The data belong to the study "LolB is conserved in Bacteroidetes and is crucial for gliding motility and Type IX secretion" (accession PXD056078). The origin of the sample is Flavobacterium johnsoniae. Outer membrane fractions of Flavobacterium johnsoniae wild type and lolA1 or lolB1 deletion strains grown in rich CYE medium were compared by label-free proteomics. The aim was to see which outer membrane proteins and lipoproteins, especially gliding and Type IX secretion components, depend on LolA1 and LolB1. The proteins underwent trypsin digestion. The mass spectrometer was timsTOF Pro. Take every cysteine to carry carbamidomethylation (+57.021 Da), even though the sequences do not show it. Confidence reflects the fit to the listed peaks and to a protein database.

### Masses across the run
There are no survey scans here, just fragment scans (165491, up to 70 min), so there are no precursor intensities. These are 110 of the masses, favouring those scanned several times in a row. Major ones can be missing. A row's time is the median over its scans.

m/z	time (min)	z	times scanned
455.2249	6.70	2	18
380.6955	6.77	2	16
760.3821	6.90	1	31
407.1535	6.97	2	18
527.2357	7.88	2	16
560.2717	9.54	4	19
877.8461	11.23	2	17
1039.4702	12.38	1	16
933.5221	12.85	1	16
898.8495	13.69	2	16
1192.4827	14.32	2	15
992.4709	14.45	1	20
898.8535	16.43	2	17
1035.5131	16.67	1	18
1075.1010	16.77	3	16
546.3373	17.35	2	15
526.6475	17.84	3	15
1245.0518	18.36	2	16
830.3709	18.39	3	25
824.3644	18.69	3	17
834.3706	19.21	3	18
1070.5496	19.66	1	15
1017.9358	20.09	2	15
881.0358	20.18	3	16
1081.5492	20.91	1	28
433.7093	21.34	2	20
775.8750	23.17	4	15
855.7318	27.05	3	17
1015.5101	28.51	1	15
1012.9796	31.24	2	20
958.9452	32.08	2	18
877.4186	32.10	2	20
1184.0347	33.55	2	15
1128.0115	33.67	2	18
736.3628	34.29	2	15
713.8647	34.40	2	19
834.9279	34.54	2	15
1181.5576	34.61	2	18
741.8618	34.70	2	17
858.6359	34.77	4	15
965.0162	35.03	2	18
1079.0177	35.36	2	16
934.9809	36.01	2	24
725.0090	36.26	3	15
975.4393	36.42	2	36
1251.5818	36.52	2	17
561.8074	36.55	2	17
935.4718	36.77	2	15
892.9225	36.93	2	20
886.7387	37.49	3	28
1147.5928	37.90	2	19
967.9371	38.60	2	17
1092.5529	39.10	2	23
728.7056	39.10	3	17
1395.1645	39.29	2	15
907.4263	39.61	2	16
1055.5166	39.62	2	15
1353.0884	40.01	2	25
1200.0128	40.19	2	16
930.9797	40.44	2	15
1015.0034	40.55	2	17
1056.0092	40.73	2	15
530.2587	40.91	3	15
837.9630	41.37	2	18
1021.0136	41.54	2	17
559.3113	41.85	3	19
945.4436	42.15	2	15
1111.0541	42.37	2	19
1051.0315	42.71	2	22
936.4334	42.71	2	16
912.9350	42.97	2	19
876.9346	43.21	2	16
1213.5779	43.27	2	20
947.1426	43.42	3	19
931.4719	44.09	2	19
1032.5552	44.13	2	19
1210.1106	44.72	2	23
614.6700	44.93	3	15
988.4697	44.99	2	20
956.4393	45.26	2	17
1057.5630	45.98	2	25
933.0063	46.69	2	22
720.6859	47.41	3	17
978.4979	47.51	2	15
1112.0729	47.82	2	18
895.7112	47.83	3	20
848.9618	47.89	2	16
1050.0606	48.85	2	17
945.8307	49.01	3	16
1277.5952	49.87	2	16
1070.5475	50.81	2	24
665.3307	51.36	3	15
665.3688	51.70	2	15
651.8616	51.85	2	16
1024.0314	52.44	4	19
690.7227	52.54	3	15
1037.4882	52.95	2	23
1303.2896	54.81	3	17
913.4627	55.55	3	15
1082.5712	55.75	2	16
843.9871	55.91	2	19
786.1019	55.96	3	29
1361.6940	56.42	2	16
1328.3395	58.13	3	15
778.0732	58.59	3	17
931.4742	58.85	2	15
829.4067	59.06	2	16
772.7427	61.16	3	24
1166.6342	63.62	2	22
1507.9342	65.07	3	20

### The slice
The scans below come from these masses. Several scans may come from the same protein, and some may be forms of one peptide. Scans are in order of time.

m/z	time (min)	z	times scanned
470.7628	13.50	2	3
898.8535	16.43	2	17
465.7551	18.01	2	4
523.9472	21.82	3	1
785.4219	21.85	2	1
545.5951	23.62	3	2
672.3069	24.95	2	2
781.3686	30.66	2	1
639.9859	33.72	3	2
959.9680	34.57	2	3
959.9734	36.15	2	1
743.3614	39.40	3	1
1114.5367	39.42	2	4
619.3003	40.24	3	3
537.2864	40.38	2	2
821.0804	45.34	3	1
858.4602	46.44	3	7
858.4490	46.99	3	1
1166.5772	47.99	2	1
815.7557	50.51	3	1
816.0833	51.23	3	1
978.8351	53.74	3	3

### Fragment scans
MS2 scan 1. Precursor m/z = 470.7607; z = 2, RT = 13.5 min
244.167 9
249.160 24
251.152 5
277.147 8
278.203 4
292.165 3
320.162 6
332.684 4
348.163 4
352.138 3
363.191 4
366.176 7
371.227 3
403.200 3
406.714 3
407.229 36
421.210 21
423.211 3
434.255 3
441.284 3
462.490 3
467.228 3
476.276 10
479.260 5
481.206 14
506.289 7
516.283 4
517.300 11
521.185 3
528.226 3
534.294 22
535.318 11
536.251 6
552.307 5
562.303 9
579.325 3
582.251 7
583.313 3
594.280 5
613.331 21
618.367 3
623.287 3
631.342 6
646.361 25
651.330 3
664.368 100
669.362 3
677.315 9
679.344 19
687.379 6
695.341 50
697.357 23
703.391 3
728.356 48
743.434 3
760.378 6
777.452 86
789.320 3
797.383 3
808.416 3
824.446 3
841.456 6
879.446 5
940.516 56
Marked peaks: 244.167 is y(2); 249.160 is a(2); 292.165 is internal KY; 332.684 is y(5)^2; 371.227 is internal LEK; 403.200 is internal EKY-H2O; 407.229 is y(3); 421.210 is internal EKY; 516.283 is b(4)-H2O; 534.294 is b(4); 646.361 is y(5)-H2O; 664.368 is y(5); 669.362 is a(5); 679.344 is b(5)-H2O; 697.357 is b(5); 777.452 is y(6); 940.516 is parent
Putative IDs:
  YLEKYPK | secure
Source protein: Glutamate dehydrogenase (SAMN05444388_109106, A0A1M5S3S6)
Likely also present: TLDHLDTK, charge 2, m/z 471.75; its peaks: 363.191 is y(3); 467.228 is b(4); 476.276 is y(4); 613.331 is y(5); 695.341 is b(6); 728.356 is y(6)

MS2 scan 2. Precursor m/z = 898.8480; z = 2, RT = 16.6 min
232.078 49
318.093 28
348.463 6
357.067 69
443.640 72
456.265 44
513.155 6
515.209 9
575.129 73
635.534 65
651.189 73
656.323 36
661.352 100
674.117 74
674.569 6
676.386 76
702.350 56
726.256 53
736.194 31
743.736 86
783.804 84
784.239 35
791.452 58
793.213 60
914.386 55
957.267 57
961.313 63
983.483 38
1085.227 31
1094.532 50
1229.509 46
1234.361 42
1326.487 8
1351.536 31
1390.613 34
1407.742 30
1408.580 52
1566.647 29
Marked peaks: none
Putative IDs: unassigned

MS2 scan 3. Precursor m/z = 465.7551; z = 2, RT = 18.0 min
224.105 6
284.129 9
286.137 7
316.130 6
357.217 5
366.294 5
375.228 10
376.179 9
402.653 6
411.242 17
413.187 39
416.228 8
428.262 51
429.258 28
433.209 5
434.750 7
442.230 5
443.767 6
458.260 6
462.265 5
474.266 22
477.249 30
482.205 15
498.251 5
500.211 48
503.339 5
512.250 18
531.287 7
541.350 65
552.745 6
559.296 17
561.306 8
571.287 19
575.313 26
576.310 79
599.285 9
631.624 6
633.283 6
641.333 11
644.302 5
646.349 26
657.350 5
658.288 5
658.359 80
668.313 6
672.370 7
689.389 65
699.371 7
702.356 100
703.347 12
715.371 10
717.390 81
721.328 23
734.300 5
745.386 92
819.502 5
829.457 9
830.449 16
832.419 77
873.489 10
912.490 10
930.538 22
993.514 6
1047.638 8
Marked peaks: 357.217 is y(3)-H2O; 375.228 is y(3); 561.306 is y(4); 641.333 is y(5)-NH3; 658.359 is y(5); 668.313 is b(6)-NH3; 745.386 is y(6); 873.489 is y(7)
Putative IDs:
  GKSPWEVK | secure
Source protein: Glutamate dehydrogenase (SAMN05444388_109106, A0A1M5S3S6)

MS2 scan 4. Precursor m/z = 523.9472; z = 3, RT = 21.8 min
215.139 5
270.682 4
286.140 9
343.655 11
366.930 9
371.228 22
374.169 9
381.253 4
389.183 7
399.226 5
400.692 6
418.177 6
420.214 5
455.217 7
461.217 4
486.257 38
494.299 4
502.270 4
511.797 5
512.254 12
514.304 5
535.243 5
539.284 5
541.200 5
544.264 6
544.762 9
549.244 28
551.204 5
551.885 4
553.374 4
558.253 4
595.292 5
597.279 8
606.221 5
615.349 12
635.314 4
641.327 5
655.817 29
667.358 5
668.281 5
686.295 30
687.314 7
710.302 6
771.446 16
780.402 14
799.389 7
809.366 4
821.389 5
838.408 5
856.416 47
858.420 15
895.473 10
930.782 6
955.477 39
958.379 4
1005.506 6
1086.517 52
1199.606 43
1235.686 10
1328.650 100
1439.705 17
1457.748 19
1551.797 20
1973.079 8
Marked peaks: 343.655 is y(5)^2; 371.228 is b(3); 418.177 is y(3)-NH3; 502.270 is internal KEIM; 535.243 is y(9)-NH3^2; 549.244 is y(4); 615.349 is b(5); 655.817 is y(11)-H2O^2; 686.295 is y(5); 771.446 is b(7); 799.389 is y(6); 856.416 is y(7); 955.477 is y(8); 1086.517 is y(9); 1199.606 is y(10); 1328.650 is y(11); 1439.705 is y(12)-NH3
Putative IDs:
  LKEIMVGIHNQCK | secure
Source protein: Glutamate dehydrogenase (SAMN05444388_109106, A0A1M5S3S6)

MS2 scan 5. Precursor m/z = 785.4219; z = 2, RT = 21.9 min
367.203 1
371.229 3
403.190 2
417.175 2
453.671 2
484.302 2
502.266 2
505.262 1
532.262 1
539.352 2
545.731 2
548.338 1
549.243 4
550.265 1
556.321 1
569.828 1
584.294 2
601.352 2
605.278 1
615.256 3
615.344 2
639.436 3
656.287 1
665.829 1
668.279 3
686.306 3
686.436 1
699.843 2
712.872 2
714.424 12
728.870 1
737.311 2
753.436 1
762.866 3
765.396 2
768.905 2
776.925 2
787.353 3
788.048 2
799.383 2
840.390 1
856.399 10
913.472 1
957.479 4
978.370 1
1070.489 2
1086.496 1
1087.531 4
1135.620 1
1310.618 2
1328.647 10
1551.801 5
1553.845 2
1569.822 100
Same neutral mass as scan 4, at another charge and at about the same time. Shared peaks include scan 4's b(3), b(5), y(4), y(5), y(6), y(7) and y(11).
Marked peaks: 371.229 is b(3); 502.266 is internal KEIM; 549.243 is y(4); 615.344 is b(5); 686.306 is y(5); 714.424 is b(6); 728.870 is y(12)^2; 753.436 is b(7)-H2O; 799.383 is y(6); 856.399 is y(7); 1135.620 is b(10); 1310.618 is y(11)-H2O; 1328.647 is y(11); 1569.822 is parent
Putative IDs:
  LKEIMVGIHNQCK | secure
Source protein: Glutamate dehydrogenase (SAMN05444388_109106, A0A1M5S3S6)

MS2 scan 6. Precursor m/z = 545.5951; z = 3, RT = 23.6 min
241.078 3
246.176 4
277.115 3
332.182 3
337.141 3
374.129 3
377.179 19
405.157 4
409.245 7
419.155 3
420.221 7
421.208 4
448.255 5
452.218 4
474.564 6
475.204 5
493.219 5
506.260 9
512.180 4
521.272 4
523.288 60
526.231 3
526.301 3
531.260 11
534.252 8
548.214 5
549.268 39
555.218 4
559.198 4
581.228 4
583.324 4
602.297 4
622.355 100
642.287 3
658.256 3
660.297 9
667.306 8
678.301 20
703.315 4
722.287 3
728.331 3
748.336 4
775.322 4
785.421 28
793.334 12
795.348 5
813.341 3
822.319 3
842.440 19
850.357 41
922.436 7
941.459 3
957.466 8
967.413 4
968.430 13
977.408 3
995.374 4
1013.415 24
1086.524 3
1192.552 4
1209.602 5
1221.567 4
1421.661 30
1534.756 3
Marked peaks: 377.179 is internal YVN; 409.245 is y(3); 420.221 is b(4); 506.260 is y(4)-NH3; 521.272 is a(5); 523.288 is y(4); 531.260 is b(5)-H2O; 549.268 is b(5); 622.355 is y(5); 660.297 is b(6)-H2O; 678.301 is b(6); 775.322 is b(7)-H2O; 785.421 is y(6); 793.334 is b(7); 842.440 is y(7); 850.357 is b(8); 957.466 is y(8); 1013.415 is b(9)
Putative IDs:
  KYGAEEDGYVNYVK | secure
Source protein: Glutamate dehydrogenase (SAMN05444388_109106, A0A1M5S3S6)

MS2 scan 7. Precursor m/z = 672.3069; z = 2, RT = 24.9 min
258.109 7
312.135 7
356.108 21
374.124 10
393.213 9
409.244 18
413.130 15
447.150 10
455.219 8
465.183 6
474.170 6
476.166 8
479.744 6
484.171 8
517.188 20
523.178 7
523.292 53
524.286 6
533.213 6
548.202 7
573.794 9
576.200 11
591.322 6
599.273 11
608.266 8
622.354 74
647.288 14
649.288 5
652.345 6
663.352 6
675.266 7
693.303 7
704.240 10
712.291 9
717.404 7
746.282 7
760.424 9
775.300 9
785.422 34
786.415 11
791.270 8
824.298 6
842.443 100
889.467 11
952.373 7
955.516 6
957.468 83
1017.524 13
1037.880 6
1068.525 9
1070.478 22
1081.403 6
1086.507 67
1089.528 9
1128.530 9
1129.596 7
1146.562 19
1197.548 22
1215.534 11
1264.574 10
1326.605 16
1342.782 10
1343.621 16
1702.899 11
Relative to scan 6, this peptide measures about 291.16 Da lighter. The peaks in common include that scan's y(3), y(4), y(5), y(6), y(7) and y(8). Moved by the same mass: that scan's b(5) to 258.109 (b(3) here).
Marked peaks: 258.109 is b(3); 393.213 is y(6)^2; 409.244 is y(3); 484.171 is b(5)-H2O; 523.292 is y(4); 599.273 is y(10)-H2O^2; 622.354 is y(5); 704.240 is b(7)-H2O; 785.422 is y(6); 842.443 is y(7); 957.468 is y(8); 1081.403 is b(10)-NH3; 1086.507 is y(9); 1197.548 is y(10)-H2O; 1215.534 is y(10)
Putative IDs:
  GAEEDGYVNYVK | secure
Source protein: Glutamate dehydrogenase (SAMN05444388_109106, A0A1M5S3S6)

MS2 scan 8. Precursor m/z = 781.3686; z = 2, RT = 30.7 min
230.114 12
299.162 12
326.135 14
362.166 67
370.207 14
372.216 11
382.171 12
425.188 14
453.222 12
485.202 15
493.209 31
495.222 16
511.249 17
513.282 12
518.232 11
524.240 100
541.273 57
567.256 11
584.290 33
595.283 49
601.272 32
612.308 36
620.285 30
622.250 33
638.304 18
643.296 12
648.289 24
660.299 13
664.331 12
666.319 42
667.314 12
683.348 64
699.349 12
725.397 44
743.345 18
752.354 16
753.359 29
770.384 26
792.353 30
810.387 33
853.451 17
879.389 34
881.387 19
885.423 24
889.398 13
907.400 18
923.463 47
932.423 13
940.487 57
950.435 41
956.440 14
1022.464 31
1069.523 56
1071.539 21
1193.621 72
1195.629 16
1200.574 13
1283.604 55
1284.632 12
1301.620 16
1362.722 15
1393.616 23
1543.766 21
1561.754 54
Marked peaks: 230.114 is internal TQ; 362.166 is y(3); 493.209 is y(4); 513.282 is a(7); 524.240 is b(7)-NH3; 541.273 is b(7); 595.283 is b(8)-NH3; 612.308 is b(8); 622.250 is y(5); 666.319 is b(9)-NH3; 683.348 is b(9); 753.359 is b(10)-NH3; 770.384 is b(10); 792.353 is y(7); 810.387 is b(11)-NH3; 879.389 is y(8); 923.463 is b(12)-NH3; 932.423 is y(9)-H2O; 940.487 is b(12); 950.435 is y(9); 1069.523 is b(13); 1200.574 is b(14); 1283.604 is b(15)-H2O; 1301.620 is b(15)
Putative IDs:
  AANAGGVAASGLEMTQN | secure
Source protein: Glutamate dehydrogenase (SAMN05444388_109106, A0A1M5S3S6)

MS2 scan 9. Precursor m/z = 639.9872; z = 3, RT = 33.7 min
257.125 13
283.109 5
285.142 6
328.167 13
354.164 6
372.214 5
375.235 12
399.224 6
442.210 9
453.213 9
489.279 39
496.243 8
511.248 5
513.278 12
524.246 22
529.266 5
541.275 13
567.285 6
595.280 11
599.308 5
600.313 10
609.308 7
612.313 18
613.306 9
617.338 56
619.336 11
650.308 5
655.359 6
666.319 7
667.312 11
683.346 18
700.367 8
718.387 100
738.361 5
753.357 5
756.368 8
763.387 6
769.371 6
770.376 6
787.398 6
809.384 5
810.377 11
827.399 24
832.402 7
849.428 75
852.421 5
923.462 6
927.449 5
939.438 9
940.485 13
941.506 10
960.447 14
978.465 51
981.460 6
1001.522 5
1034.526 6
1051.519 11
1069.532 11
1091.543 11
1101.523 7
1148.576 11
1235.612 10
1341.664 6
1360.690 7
Compared with scan 8, this peptide measures about 356.22 Da heavier. Shared peaks include scan 8's b(7), b(8), b(9), b(10), b(12) and b(13). Moved by the same mass: that scan's y(3) to 718.387 (y(6) here), y(4) to 849.428 (y(7) here), y(5) to 978.465 (y(8) here), y(7) to 1148.576 (y(10) here), y(8) to 1235.612 (y(11) here).
Marked peaks: 257.125 is b(3); 328.167 is b(4); 375.235 is y(3); 442.210 is b(6); 489.279 is y(4); 513.278 is a(7); 524.246 is b(7)-NH3; 541.275 is b(7); 595.280 is b(8)-NH3; 600.313 is y(5)-NH3; 609.308 is y(11)-H2O^2; 612.313 is b(8); 617.338 is y(5); 666.319 is b(9)-NH3; 683.346 is b(9); 700.367 is y(6)-H2O; 718.387 is y(6); 753.357 is b(10)-NH3; 770.376 is b(10); 787.398 is y(16)-NH3^2; 809.384 is b(11)-H2O; 810.377 is b(11)-NH3; 827.399 is b(11); 832.402 is y(7)-NH3; 849.428 is y(7); 923.462 is b(12)-NH3; 940.485 is b(12); 960.447 is y(8)-H2O; 978.465 is y(8); 1051.519 is b(13)-H2O; 1069.532 is b(13); 1091.543 is y(9); 1148.576 is y(10); 1235.612 is y(11)
Putative IDs:
  AANAGGVAASGLEMTQNSIR | secure
Source protein: Glutamate dehydrogenase (SAMN05444388_109106, A0A1M5S3S6)

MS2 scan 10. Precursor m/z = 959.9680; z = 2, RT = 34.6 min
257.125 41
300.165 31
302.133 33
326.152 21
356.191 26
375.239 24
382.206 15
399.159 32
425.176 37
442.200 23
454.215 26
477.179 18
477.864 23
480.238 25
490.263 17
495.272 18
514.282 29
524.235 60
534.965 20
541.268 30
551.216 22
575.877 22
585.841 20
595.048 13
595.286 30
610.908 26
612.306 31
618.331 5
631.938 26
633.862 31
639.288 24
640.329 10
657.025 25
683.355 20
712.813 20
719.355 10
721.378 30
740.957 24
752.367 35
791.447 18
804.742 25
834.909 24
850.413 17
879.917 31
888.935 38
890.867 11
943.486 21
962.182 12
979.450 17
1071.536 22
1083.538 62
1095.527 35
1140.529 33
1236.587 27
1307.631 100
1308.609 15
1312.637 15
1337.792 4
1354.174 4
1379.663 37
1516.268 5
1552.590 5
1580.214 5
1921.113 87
Against scan 9, this peptide measures about 0.98 Da heavier. Shared peaks include that scan's b(3), b(6), b(7), b(8), b(9) and y(3). Shifted by that mass: scan 9's y(4) to 490.263, y(5) to 618.331, y(6) to 719.355, y(7) to 850.413, y(8) to 979.450.
Marked peaks: 257.125 is b(3); 375.239 is y(3); 425.176 is b(6)-NH3; 442.200 is b(6); 490.263 is y(4); 541.268 is b(7); 595.286 is b(8)-NH3; 612.306 is b(8); 618.331 is y(5); 683.355 is b(9); 719.355 is y(6); 752.367 is b(10)-H2O; 850.413 is y(7); 879.917 is y(18)-H2O^2; 888.935 is y(18)^2; 979.450 is y(8); 1236.587 is y(11); 1307.631 is y(12)
Putative IDs:
  AANAGGVAASGLEMTQN(deam)SIR | secure
Source protein: Glutamate dehydrogenase (SAMN05444388_109106, A0A1M5S3S6)

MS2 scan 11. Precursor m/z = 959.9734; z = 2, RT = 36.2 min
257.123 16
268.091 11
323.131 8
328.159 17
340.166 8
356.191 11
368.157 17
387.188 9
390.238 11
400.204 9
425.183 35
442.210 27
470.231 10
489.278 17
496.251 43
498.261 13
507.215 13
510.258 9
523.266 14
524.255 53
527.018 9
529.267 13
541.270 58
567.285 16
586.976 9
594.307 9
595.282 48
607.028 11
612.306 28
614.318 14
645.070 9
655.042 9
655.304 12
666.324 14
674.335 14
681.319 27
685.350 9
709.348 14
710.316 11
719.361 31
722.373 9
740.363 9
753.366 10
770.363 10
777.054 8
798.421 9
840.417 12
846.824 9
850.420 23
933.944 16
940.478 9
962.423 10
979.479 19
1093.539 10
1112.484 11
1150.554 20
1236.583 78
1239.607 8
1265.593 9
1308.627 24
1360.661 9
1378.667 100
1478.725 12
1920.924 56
The same precursor as scan 10, but 2 min later. A modification may sit on another residue here, which would move the fragments between the two sites. The peaks in common include scan 10's b(3), b(6), b(7), b(8), y(6) and y(11).
Marked peaks: 257.123 is b(3); 328.159 is b(4); 368.157 is b(5)-NH3; 387.188 is internal SGLE; 425.183 is b(6)-NH3; 442.210 is b(6); 489.278 is y(4); 523.266 is b(7)-H2O; 541.270 is b(7); 595.282 is b(8)-NH3; 612.306 is b(8); 666.324 is b(9)-NH3; 681.319 is y(13)-NH3^2; 719.361 is y(6); 770.363 is b(10); 940.478 is b(12); 962.423 is y(8)-NH3; 1236.583 is y(11); 1360.661 is y(13)-H2O; 1378.667 is y(13)
Putative IDs:
  AANAGGVAASGLEMTQ(deam)NSIR | probable
Source protein: Glutamate dehydrogenase (SAMN05444388_109106, A0A1M5S3S6)

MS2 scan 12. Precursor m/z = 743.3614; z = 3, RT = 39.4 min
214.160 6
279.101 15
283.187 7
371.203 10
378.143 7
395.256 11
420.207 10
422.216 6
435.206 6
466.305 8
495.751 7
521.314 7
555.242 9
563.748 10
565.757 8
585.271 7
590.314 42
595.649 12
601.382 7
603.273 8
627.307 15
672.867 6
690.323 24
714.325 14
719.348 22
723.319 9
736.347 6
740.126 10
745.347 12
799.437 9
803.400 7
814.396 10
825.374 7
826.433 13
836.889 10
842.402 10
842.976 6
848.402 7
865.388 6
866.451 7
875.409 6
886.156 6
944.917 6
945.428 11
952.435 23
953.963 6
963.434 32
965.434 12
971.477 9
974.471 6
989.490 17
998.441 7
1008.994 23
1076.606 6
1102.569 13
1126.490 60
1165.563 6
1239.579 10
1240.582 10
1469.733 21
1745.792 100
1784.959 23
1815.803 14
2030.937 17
Marked peaks: 420.207 is y(4); 555.242 is y(10)-NH3^2; 563.748 is y(10)^2; 590.314 is y(6); 719.348 is y(7); 826.433 is b(9); 848.402 is y(8); 945.428 is y(9)-H2O; 963.434 is y(9); 971.477 is b(10)-H2O; 989.490 is b(10); 1102.569 is b(11); 1126.490 is y(10); 1239.579 is y(11); 1240.582 is y(11) M+1; 1815.803 is y(17)
Putative IDs:
  VVTLSGPDGYIYDEEGISGEK | uncertain
  VVTISGPDGYIYDEEGISGEK | uncertain
Source protein: Glutamate dehydrogenase (SAMN05444388_109106, A0A1M5S3S6)

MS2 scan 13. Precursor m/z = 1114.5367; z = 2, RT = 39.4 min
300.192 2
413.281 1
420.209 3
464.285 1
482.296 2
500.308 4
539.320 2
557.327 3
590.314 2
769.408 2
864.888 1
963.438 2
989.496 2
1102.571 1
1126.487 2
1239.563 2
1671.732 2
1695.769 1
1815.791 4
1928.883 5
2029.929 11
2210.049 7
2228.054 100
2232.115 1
Marked peaks: 300.192 is b(3); 413.281 is b(4); 420.209 is y(4); 482.296 is b(5)-H2O; 500.308 is b(5); 539.320 is b(6)-H2O; 557.327 is b(6); 590.314 is y(6); 769.408 is b(8); 864.888 is y(16)^2; 963.438 is y(9); 989.496 is b(10); 1102.571 is b(11); 1126.487 is y(10); 1239.563 is y(11); 1671.732 is y(15); 1695.769 is b(16); 1815.791 is y(17); 1928.883 is y(18); 2029.929 is y(19); 2228.054 is parent
Putative IDs:
  VVTLSGPDGYIYDEEGISGEK | uncertain
  VVTISGPDGYIYDEEGISGEK | uncertain
Source protein: Glutamate dehydrogenase (SAMN05444388_109106, A0A1M5S3S6)

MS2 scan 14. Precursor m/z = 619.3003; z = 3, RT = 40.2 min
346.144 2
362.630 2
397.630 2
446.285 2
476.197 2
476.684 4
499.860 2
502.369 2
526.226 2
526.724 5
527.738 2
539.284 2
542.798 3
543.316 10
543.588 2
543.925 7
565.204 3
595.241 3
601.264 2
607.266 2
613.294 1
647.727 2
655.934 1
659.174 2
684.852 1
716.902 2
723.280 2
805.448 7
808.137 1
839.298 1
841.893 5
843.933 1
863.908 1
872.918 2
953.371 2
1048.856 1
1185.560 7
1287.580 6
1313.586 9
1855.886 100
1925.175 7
Marked peaks: 543.316 is y(5); 613.294 is parent-H2O^3; 684.852 is y(13)^2; 863.908 is y(16)^2; 1313.586 is b(12); 1855.886 is parent
Putative IDs:
  EEDNNKPGKEDGNKPGK | uncertain
Source protein: Immunoglobulin G-binding protein A (spa, P38507, Staphylococcus aureus), a common contaminant, if the peptide is right

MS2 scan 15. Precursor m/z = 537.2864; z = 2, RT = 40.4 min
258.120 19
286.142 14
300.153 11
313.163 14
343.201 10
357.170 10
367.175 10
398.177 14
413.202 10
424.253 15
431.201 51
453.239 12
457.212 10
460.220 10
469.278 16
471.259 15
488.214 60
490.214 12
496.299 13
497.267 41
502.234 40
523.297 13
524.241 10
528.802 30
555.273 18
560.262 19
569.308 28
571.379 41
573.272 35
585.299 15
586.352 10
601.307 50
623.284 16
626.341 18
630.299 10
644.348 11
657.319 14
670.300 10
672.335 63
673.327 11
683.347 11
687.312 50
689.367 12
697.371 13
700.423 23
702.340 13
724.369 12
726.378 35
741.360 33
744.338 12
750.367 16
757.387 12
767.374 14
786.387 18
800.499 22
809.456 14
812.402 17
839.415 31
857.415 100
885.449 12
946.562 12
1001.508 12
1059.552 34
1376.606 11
Marked peaks: 286.142 is b(3); 357.170 is b(4); 460.220 is a(5); 488.214 is b(5); 586.352 is y(6); 672.335 is b(7); 857.415 is b(9); 885.449 is y(9)-H2O
Putative IDs:
  VADAMLAQGVV | secure
Source protein: Glutamate dehydrogenase (SAMN05444388_109106, A0A1M5S3S6)

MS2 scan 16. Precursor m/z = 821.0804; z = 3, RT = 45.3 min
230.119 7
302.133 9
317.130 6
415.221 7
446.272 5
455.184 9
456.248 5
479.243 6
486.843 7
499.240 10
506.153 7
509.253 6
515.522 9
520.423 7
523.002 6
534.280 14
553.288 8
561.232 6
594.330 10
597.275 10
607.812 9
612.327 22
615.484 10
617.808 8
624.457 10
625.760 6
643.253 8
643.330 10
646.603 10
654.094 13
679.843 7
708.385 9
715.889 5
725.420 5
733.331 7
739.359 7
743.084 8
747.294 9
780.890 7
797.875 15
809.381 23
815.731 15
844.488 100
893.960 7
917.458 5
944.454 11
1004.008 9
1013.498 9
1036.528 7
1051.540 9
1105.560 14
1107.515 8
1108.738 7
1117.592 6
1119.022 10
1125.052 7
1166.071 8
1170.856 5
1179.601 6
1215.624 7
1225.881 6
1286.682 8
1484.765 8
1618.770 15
Marked peaks: 456.248 is b(4); 553.288 is y(10)^2; 594.330 is b(6)-H2O; 612.327 is b(6); 679.843 is y(13)-H2O^2; 708.385 is b(7)-NH3; 725.420 is b(7); 739.359 is y(14)^2; 844.488 is y(8); 1105.560 is y(10); 1166.071 is y(22)-NH3^2
Putative IDs:
  LIDNGVLCVTEAANM(ox)PSTLDAIK | probable
Source protein: Glutamate dehydrogenase (SAMN05444388_109106, A0A1M5S3S6)

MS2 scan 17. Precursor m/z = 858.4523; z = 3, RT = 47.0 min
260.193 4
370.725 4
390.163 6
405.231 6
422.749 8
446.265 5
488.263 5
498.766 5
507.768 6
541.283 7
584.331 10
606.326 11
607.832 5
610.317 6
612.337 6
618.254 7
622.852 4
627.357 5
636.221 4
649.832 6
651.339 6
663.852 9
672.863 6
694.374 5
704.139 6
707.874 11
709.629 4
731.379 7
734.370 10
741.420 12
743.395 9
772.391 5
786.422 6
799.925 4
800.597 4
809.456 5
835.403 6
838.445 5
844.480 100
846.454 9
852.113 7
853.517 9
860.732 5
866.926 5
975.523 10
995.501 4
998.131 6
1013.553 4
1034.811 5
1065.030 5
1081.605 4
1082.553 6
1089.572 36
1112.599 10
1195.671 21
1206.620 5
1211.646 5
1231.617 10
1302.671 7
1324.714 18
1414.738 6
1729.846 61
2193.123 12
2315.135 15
Marked peaks: 260.193 is y(2); 370.725 is b(7)^2; 422.749 is y(8)^2; 446.265 is y(4); 488.263 is y(9)^2; 498.766 is b(9)-NH3^2; 584.331 is b(5); 731.379 is y(14)^2; 734.370 is b(14)-NH3^2; 772.391 is y(15)-NH3^2; 799.925 is b(15)^2; 844.480 is y(8); 853.517 is b(8); 975.523 is y(9); 995.501 is y(19)^2; 1013.553 is b(9); 1089.572 is y(10); 1112.599 is b(10); 1195.671 is b(11)-H2O; 1231.617 is y(12); 1324.714 is b(12)-H2O; 1729.846 is b(16); 2315.135 is y(22)-NH3
Putative IDs:
  KLIDNGVLCVTEAANMPSTLDAIK | probable
Source protein: Glutamate dehydrogenase (SAMN05444388_109106, A0A1M5S3S6)

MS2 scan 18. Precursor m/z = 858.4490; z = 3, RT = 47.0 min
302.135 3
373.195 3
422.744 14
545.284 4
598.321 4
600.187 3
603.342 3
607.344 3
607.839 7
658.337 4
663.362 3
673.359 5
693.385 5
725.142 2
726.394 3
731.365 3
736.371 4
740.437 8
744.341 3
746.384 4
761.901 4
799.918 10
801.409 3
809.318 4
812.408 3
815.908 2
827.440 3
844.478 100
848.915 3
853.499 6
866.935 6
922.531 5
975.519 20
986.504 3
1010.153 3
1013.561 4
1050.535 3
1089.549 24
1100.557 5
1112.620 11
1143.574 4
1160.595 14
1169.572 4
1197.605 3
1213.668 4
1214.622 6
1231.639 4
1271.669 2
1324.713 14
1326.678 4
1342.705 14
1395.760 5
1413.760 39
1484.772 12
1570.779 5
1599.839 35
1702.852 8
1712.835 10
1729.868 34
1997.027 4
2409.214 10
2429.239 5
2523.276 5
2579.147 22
Same precursor as scan 17 and at about the same time. The peaks in common include scan 17's b(15)^2, b(16), y(8), y(8)^2, y(9), y(10), y(12) and y(14)^2.
Marked peaks: 302.135 is internal TEA; 422.744 is y(8)^2; 545.284 is y(10)^2; 598.321 is b(11)-H2O^2; 607.344 is b(11)^2; 731.365 is y(14)^2; 740.437 is b(7); 799.918 is b(15)^2; 827.440 is y(8)-NH3; 844.478 is y(8); 853.499 is b(8); 975.519 is y(9); 986.504 is y(19)-H2O^2; 1013.561 is b(9); 1089.549 is y(10); 1112.620 is b(10); 1143.574 is y(11)-NH3; 1160.595 is y(11); 1213.668 is b(11); 1214.622 is y(12)-NH3; 1231.639 is y(12); 1324.713 is b(12)-H2O; 1342.705 is b(12); 1413.760 is b(13); 1484.772 is b(14); 1712.835 is b(16)-NH3; 1729.868 is b(16); 2409.214 is b(23)-H2O
Putative IDs:
  KLIDNGVLCVTEAANMPSTLDAIK | probable
Source protein: Glutamate dehydrogenase (SAMN05444388_109106, A0A1M5S3S6)

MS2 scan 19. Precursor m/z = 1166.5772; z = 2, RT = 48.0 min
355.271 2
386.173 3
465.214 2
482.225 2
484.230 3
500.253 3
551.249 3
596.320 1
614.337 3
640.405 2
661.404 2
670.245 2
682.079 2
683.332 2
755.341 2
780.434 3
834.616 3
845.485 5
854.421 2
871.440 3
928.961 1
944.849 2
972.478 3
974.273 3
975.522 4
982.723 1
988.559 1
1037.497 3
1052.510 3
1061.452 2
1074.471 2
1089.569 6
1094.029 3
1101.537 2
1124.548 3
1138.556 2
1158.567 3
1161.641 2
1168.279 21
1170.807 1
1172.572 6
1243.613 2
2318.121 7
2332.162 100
Relative to scan 18, the neutral mass is about 241.19 Da lighter. Recurring here: that scan's y(9) and y(10). Shifted by that mass: scan 18's b(10) to 871.440 (b(8) here), b(11) to 972.478 (b(9) here), b(12) to 1101.537 (b(10) here), b(13) to 1172.572 (b(11) here), b(14) to 1243.613 (b(12) here).
Marked peaks: 482.225 is b(5)-NH3; 755.341 is b(7)-NH3; 854.421 is b(8)-NH3; 871.440 is b(8); 972.478 is b(9); 975.522 is y(9); 1052.510 is y(20)^2; 1089.569 is y(10); 1101.537 is b(10); 1172.572 is b(11); 1243.613 is b(12); 2332.162 is parent
Putative IDs:
  IDNGVLCVTEAANMPSTLDAIK | probable
Source protein: Glutamate dehydrogenase (SAMN05444388_109106, A0A1M5S3S6)

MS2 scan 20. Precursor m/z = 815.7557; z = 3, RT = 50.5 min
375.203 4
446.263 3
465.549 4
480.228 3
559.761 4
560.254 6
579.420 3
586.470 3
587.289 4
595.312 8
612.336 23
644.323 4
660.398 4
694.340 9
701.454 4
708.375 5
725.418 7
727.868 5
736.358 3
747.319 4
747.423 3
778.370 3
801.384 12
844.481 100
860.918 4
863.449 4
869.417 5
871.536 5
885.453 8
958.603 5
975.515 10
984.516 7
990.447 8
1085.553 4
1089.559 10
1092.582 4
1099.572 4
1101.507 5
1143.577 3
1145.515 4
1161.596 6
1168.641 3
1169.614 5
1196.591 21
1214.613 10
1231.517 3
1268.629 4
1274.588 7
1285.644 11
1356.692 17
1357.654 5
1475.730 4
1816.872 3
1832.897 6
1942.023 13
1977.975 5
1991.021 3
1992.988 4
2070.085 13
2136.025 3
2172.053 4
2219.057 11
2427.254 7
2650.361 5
Compared with scan 16, the neutral mass is about 15.97 Da lighter. The peaks in common include that scan's b(6), b(7) and y(8).
Marked peaks: 446.263 is y(4); 595.312 is b(6)-NH3; 612.336 is b(6); 660.398 is y(6); 725.418 is b(7); 747.423 is y(7); 844.481 is y(8); 860.918 is y(16)^2; 885.453 is b(8); 975.515 is y(9); 984.516 is b(9); 1085.553 is b(10); 1089.559 is y(10); 1101.507 is y(21)-NH3^2; 1143.577 is y(11)-NH3; 1196.591 is b(11)-H2O; 1214.613 is b(11); 1268.629 is b(12)-NH3; 1285.644 is b(12); 1356.692 is b(13); 1816.872 is y(17)-NH3; 2219.057 is y(21)
Putative IDs:
  LIDNGVLCVTEAANMPSTLDAIK | secure
Source protein: Glutamate dehydrogenase (SAMN05444388_109106, A0A1M5S3S6)

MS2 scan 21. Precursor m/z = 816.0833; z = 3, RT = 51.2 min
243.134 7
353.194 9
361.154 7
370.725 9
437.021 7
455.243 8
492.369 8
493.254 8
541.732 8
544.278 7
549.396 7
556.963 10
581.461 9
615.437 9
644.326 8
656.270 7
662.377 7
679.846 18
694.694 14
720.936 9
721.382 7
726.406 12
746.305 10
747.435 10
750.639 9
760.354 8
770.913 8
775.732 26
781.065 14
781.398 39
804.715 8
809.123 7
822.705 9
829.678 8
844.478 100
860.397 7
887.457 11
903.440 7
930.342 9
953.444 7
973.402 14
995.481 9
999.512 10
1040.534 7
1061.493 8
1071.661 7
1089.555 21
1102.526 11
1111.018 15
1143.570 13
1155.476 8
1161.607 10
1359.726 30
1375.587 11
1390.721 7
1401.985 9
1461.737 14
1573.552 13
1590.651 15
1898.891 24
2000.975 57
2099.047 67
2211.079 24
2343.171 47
Compared with scan 20, this peptide measures about 0.98 Da heavier. The peaks in common include scan 20's y(7), y(8) and y(10). Shifted by that mass: scan 20's b(7) to 726.406.
Marked peaks: 361.154 is internal CVT; 726.406 is b(7); 747.435 is y(7); 844.478 is y(8); 1089.555 is y(10); 1143.570 is y(11)-NH3; 1461.737 is y(14); 2000.975 is b(19)
Putative IDs:
  LIDN(deam)GVLCVTEAANMPSTLDAIK | favoured
Source protein: Glutamate dehydrogenase (SAMN05444388_109106, A0A1M5S3S6), if the peptide is right

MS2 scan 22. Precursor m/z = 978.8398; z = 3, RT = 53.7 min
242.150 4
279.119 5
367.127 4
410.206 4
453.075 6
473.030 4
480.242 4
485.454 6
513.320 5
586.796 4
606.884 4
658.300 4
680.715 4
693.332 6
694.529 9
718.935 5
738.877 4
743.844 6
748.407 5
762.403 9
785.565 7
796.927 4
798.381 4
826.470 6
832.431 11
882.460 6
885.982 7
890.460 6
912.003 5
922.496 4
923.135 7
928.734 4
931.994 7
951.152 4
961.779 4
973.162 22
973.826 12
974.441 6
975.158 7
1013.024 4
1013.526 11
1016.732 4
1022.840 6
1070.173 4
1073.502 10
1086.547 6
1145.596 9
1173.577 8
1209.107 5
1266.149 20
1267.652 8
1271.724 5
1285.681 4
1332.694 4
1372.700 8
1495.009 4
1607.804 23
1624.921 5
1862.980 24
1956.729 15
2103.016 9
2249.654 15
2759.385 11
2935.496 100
Marked peaks: 242.150 is b(3); 586.796 is y(9)^2; 832.431 is b(17)^2; 922.496 is b(19)-H2O^2; 973.162 is parent-NH3^3; 1013.024 is b(20)^2; 1073.502 is y(8); 1086.547 is b(21)^2; 1285.681 is b(13); 2103.016 is y(18)
Putative IDs:
  GLAYGGSLIRPEATGYGVVYFTDQMLR | probable
Source protein: Glutamate dehydrogenase (SAMN05444388_109106, A0A1M5S3S6)

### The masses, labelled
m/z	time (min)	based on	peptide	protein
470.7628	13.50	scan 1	YLEKYPK	Glutamate dehydrogenase (A0A1M5S3S6)
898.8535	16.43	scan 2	no label	-
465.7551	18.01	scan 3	GKSPWEVK	Glutamate dehydrogenase (A0A1M5S3S6)
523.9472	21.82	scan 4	LKEIMVGIHNQCK	Glutamate dehydrogenase (A0A1M5S3S6)
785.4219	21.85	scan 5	LKEIMVGIHNQCK	Glutamate dehydrogenase (A0A1M5S3S6)
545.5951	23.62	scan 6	KYGAEEDGYVNYVK	Glutamate dehydrogenase (A0A1M5S3S6)
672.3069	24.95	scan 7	GAEEDGYVNYVK	Glutamate dehydrogenase (A0A1M5S3S6)
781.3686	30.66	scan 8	AANAGGVAASGLEMTQN	Glutamate dehydrogenase (A0A1M5S3S6)
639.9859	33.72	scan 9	AANAGGVAASGLEMTQNSIR	Glutamate dehydrogenase (A0A1M5S3S6)
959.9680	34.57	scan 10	AANAGGVAASGLEMTQN(deam)SIR	Glutamate dehydrogenase (A0A1M5S3S6)
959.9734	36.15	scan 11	AANAGGVAASGLEMTQ(deam)NSIR	Glutamate dehydrogenase (A0A1M5S3S6)
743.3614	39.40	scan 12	VVTLSGPDGYIYDEEGISGEK (I or L uncertain)	Glutamate dehydrogenase (A0A1M5S3S6)
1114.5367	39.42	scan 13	VVTLSGPDGYIYDEEGISGEK (I or L uncertain)	Glutamate dehydrogenase (A0A1M5S3S6)
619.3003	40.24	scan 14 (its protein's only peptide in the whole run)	EEDNNKPGKEDGNKPGK (uncertain)	spa of Staphylococcus aureus, a contaminant, if the peptide is right (rests on one peptide)
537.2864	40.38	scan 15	VADAMLAQGVV	Glutamate dehydrogenase (A0A1M5S3S6)
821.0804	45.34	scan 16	LIDNGVLCVTEAANM(ox)PSTLDAIK	Glutamate dehydrogenase (A0A1M5S3S6)
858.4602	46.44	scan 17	KLIDNGVLCVTEAANMPSTLDAIK	Glutamate dehydrogenase (A0A1M5S3S6)
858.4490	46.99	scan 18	KLIDNGVLCVTEAANMPSTLDAIK	Glutamate dehydrogenase (A0A1M5S3S6)
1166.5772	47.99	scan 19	IDNGVLCVTEAANMPSTLDAIK	Glutamate dehydrogenase (A0A1M5S3S6)
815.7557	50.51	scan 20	LIDNGVLCVTEAANMPSTLDAIK	Glutamate dehydrogenase (A0A1M5S3S6)
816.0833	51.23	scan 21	LIDN(deam)GVLCVTEAANMPSTLDAIK (uncertain)	Glutamate dehydrogenase (A0A1M5S3S6), if the peptide is right
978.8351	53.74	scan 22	GLAYGGSLIRPEATGYGVVYFTDQMLR	Glutamate dehydrogenase (A0A1M5S3S6)

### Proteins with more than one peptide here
- Scans 1, 3, 4, 5, 6, 7, 8, 9, 10, 11, 12, 13, 15, 16, 17, 18, 19, 20 and 22: 13 peptides of Glutamate dehydrogenase (SAMN05444388_109106, A0A1M5S3S6). These scans cover residues 196-222, 256-276, 294-300, 306-313, 333-356, 370-389, 401-427 and 437-447 of its 447 residues. Scan 21 may belong here too.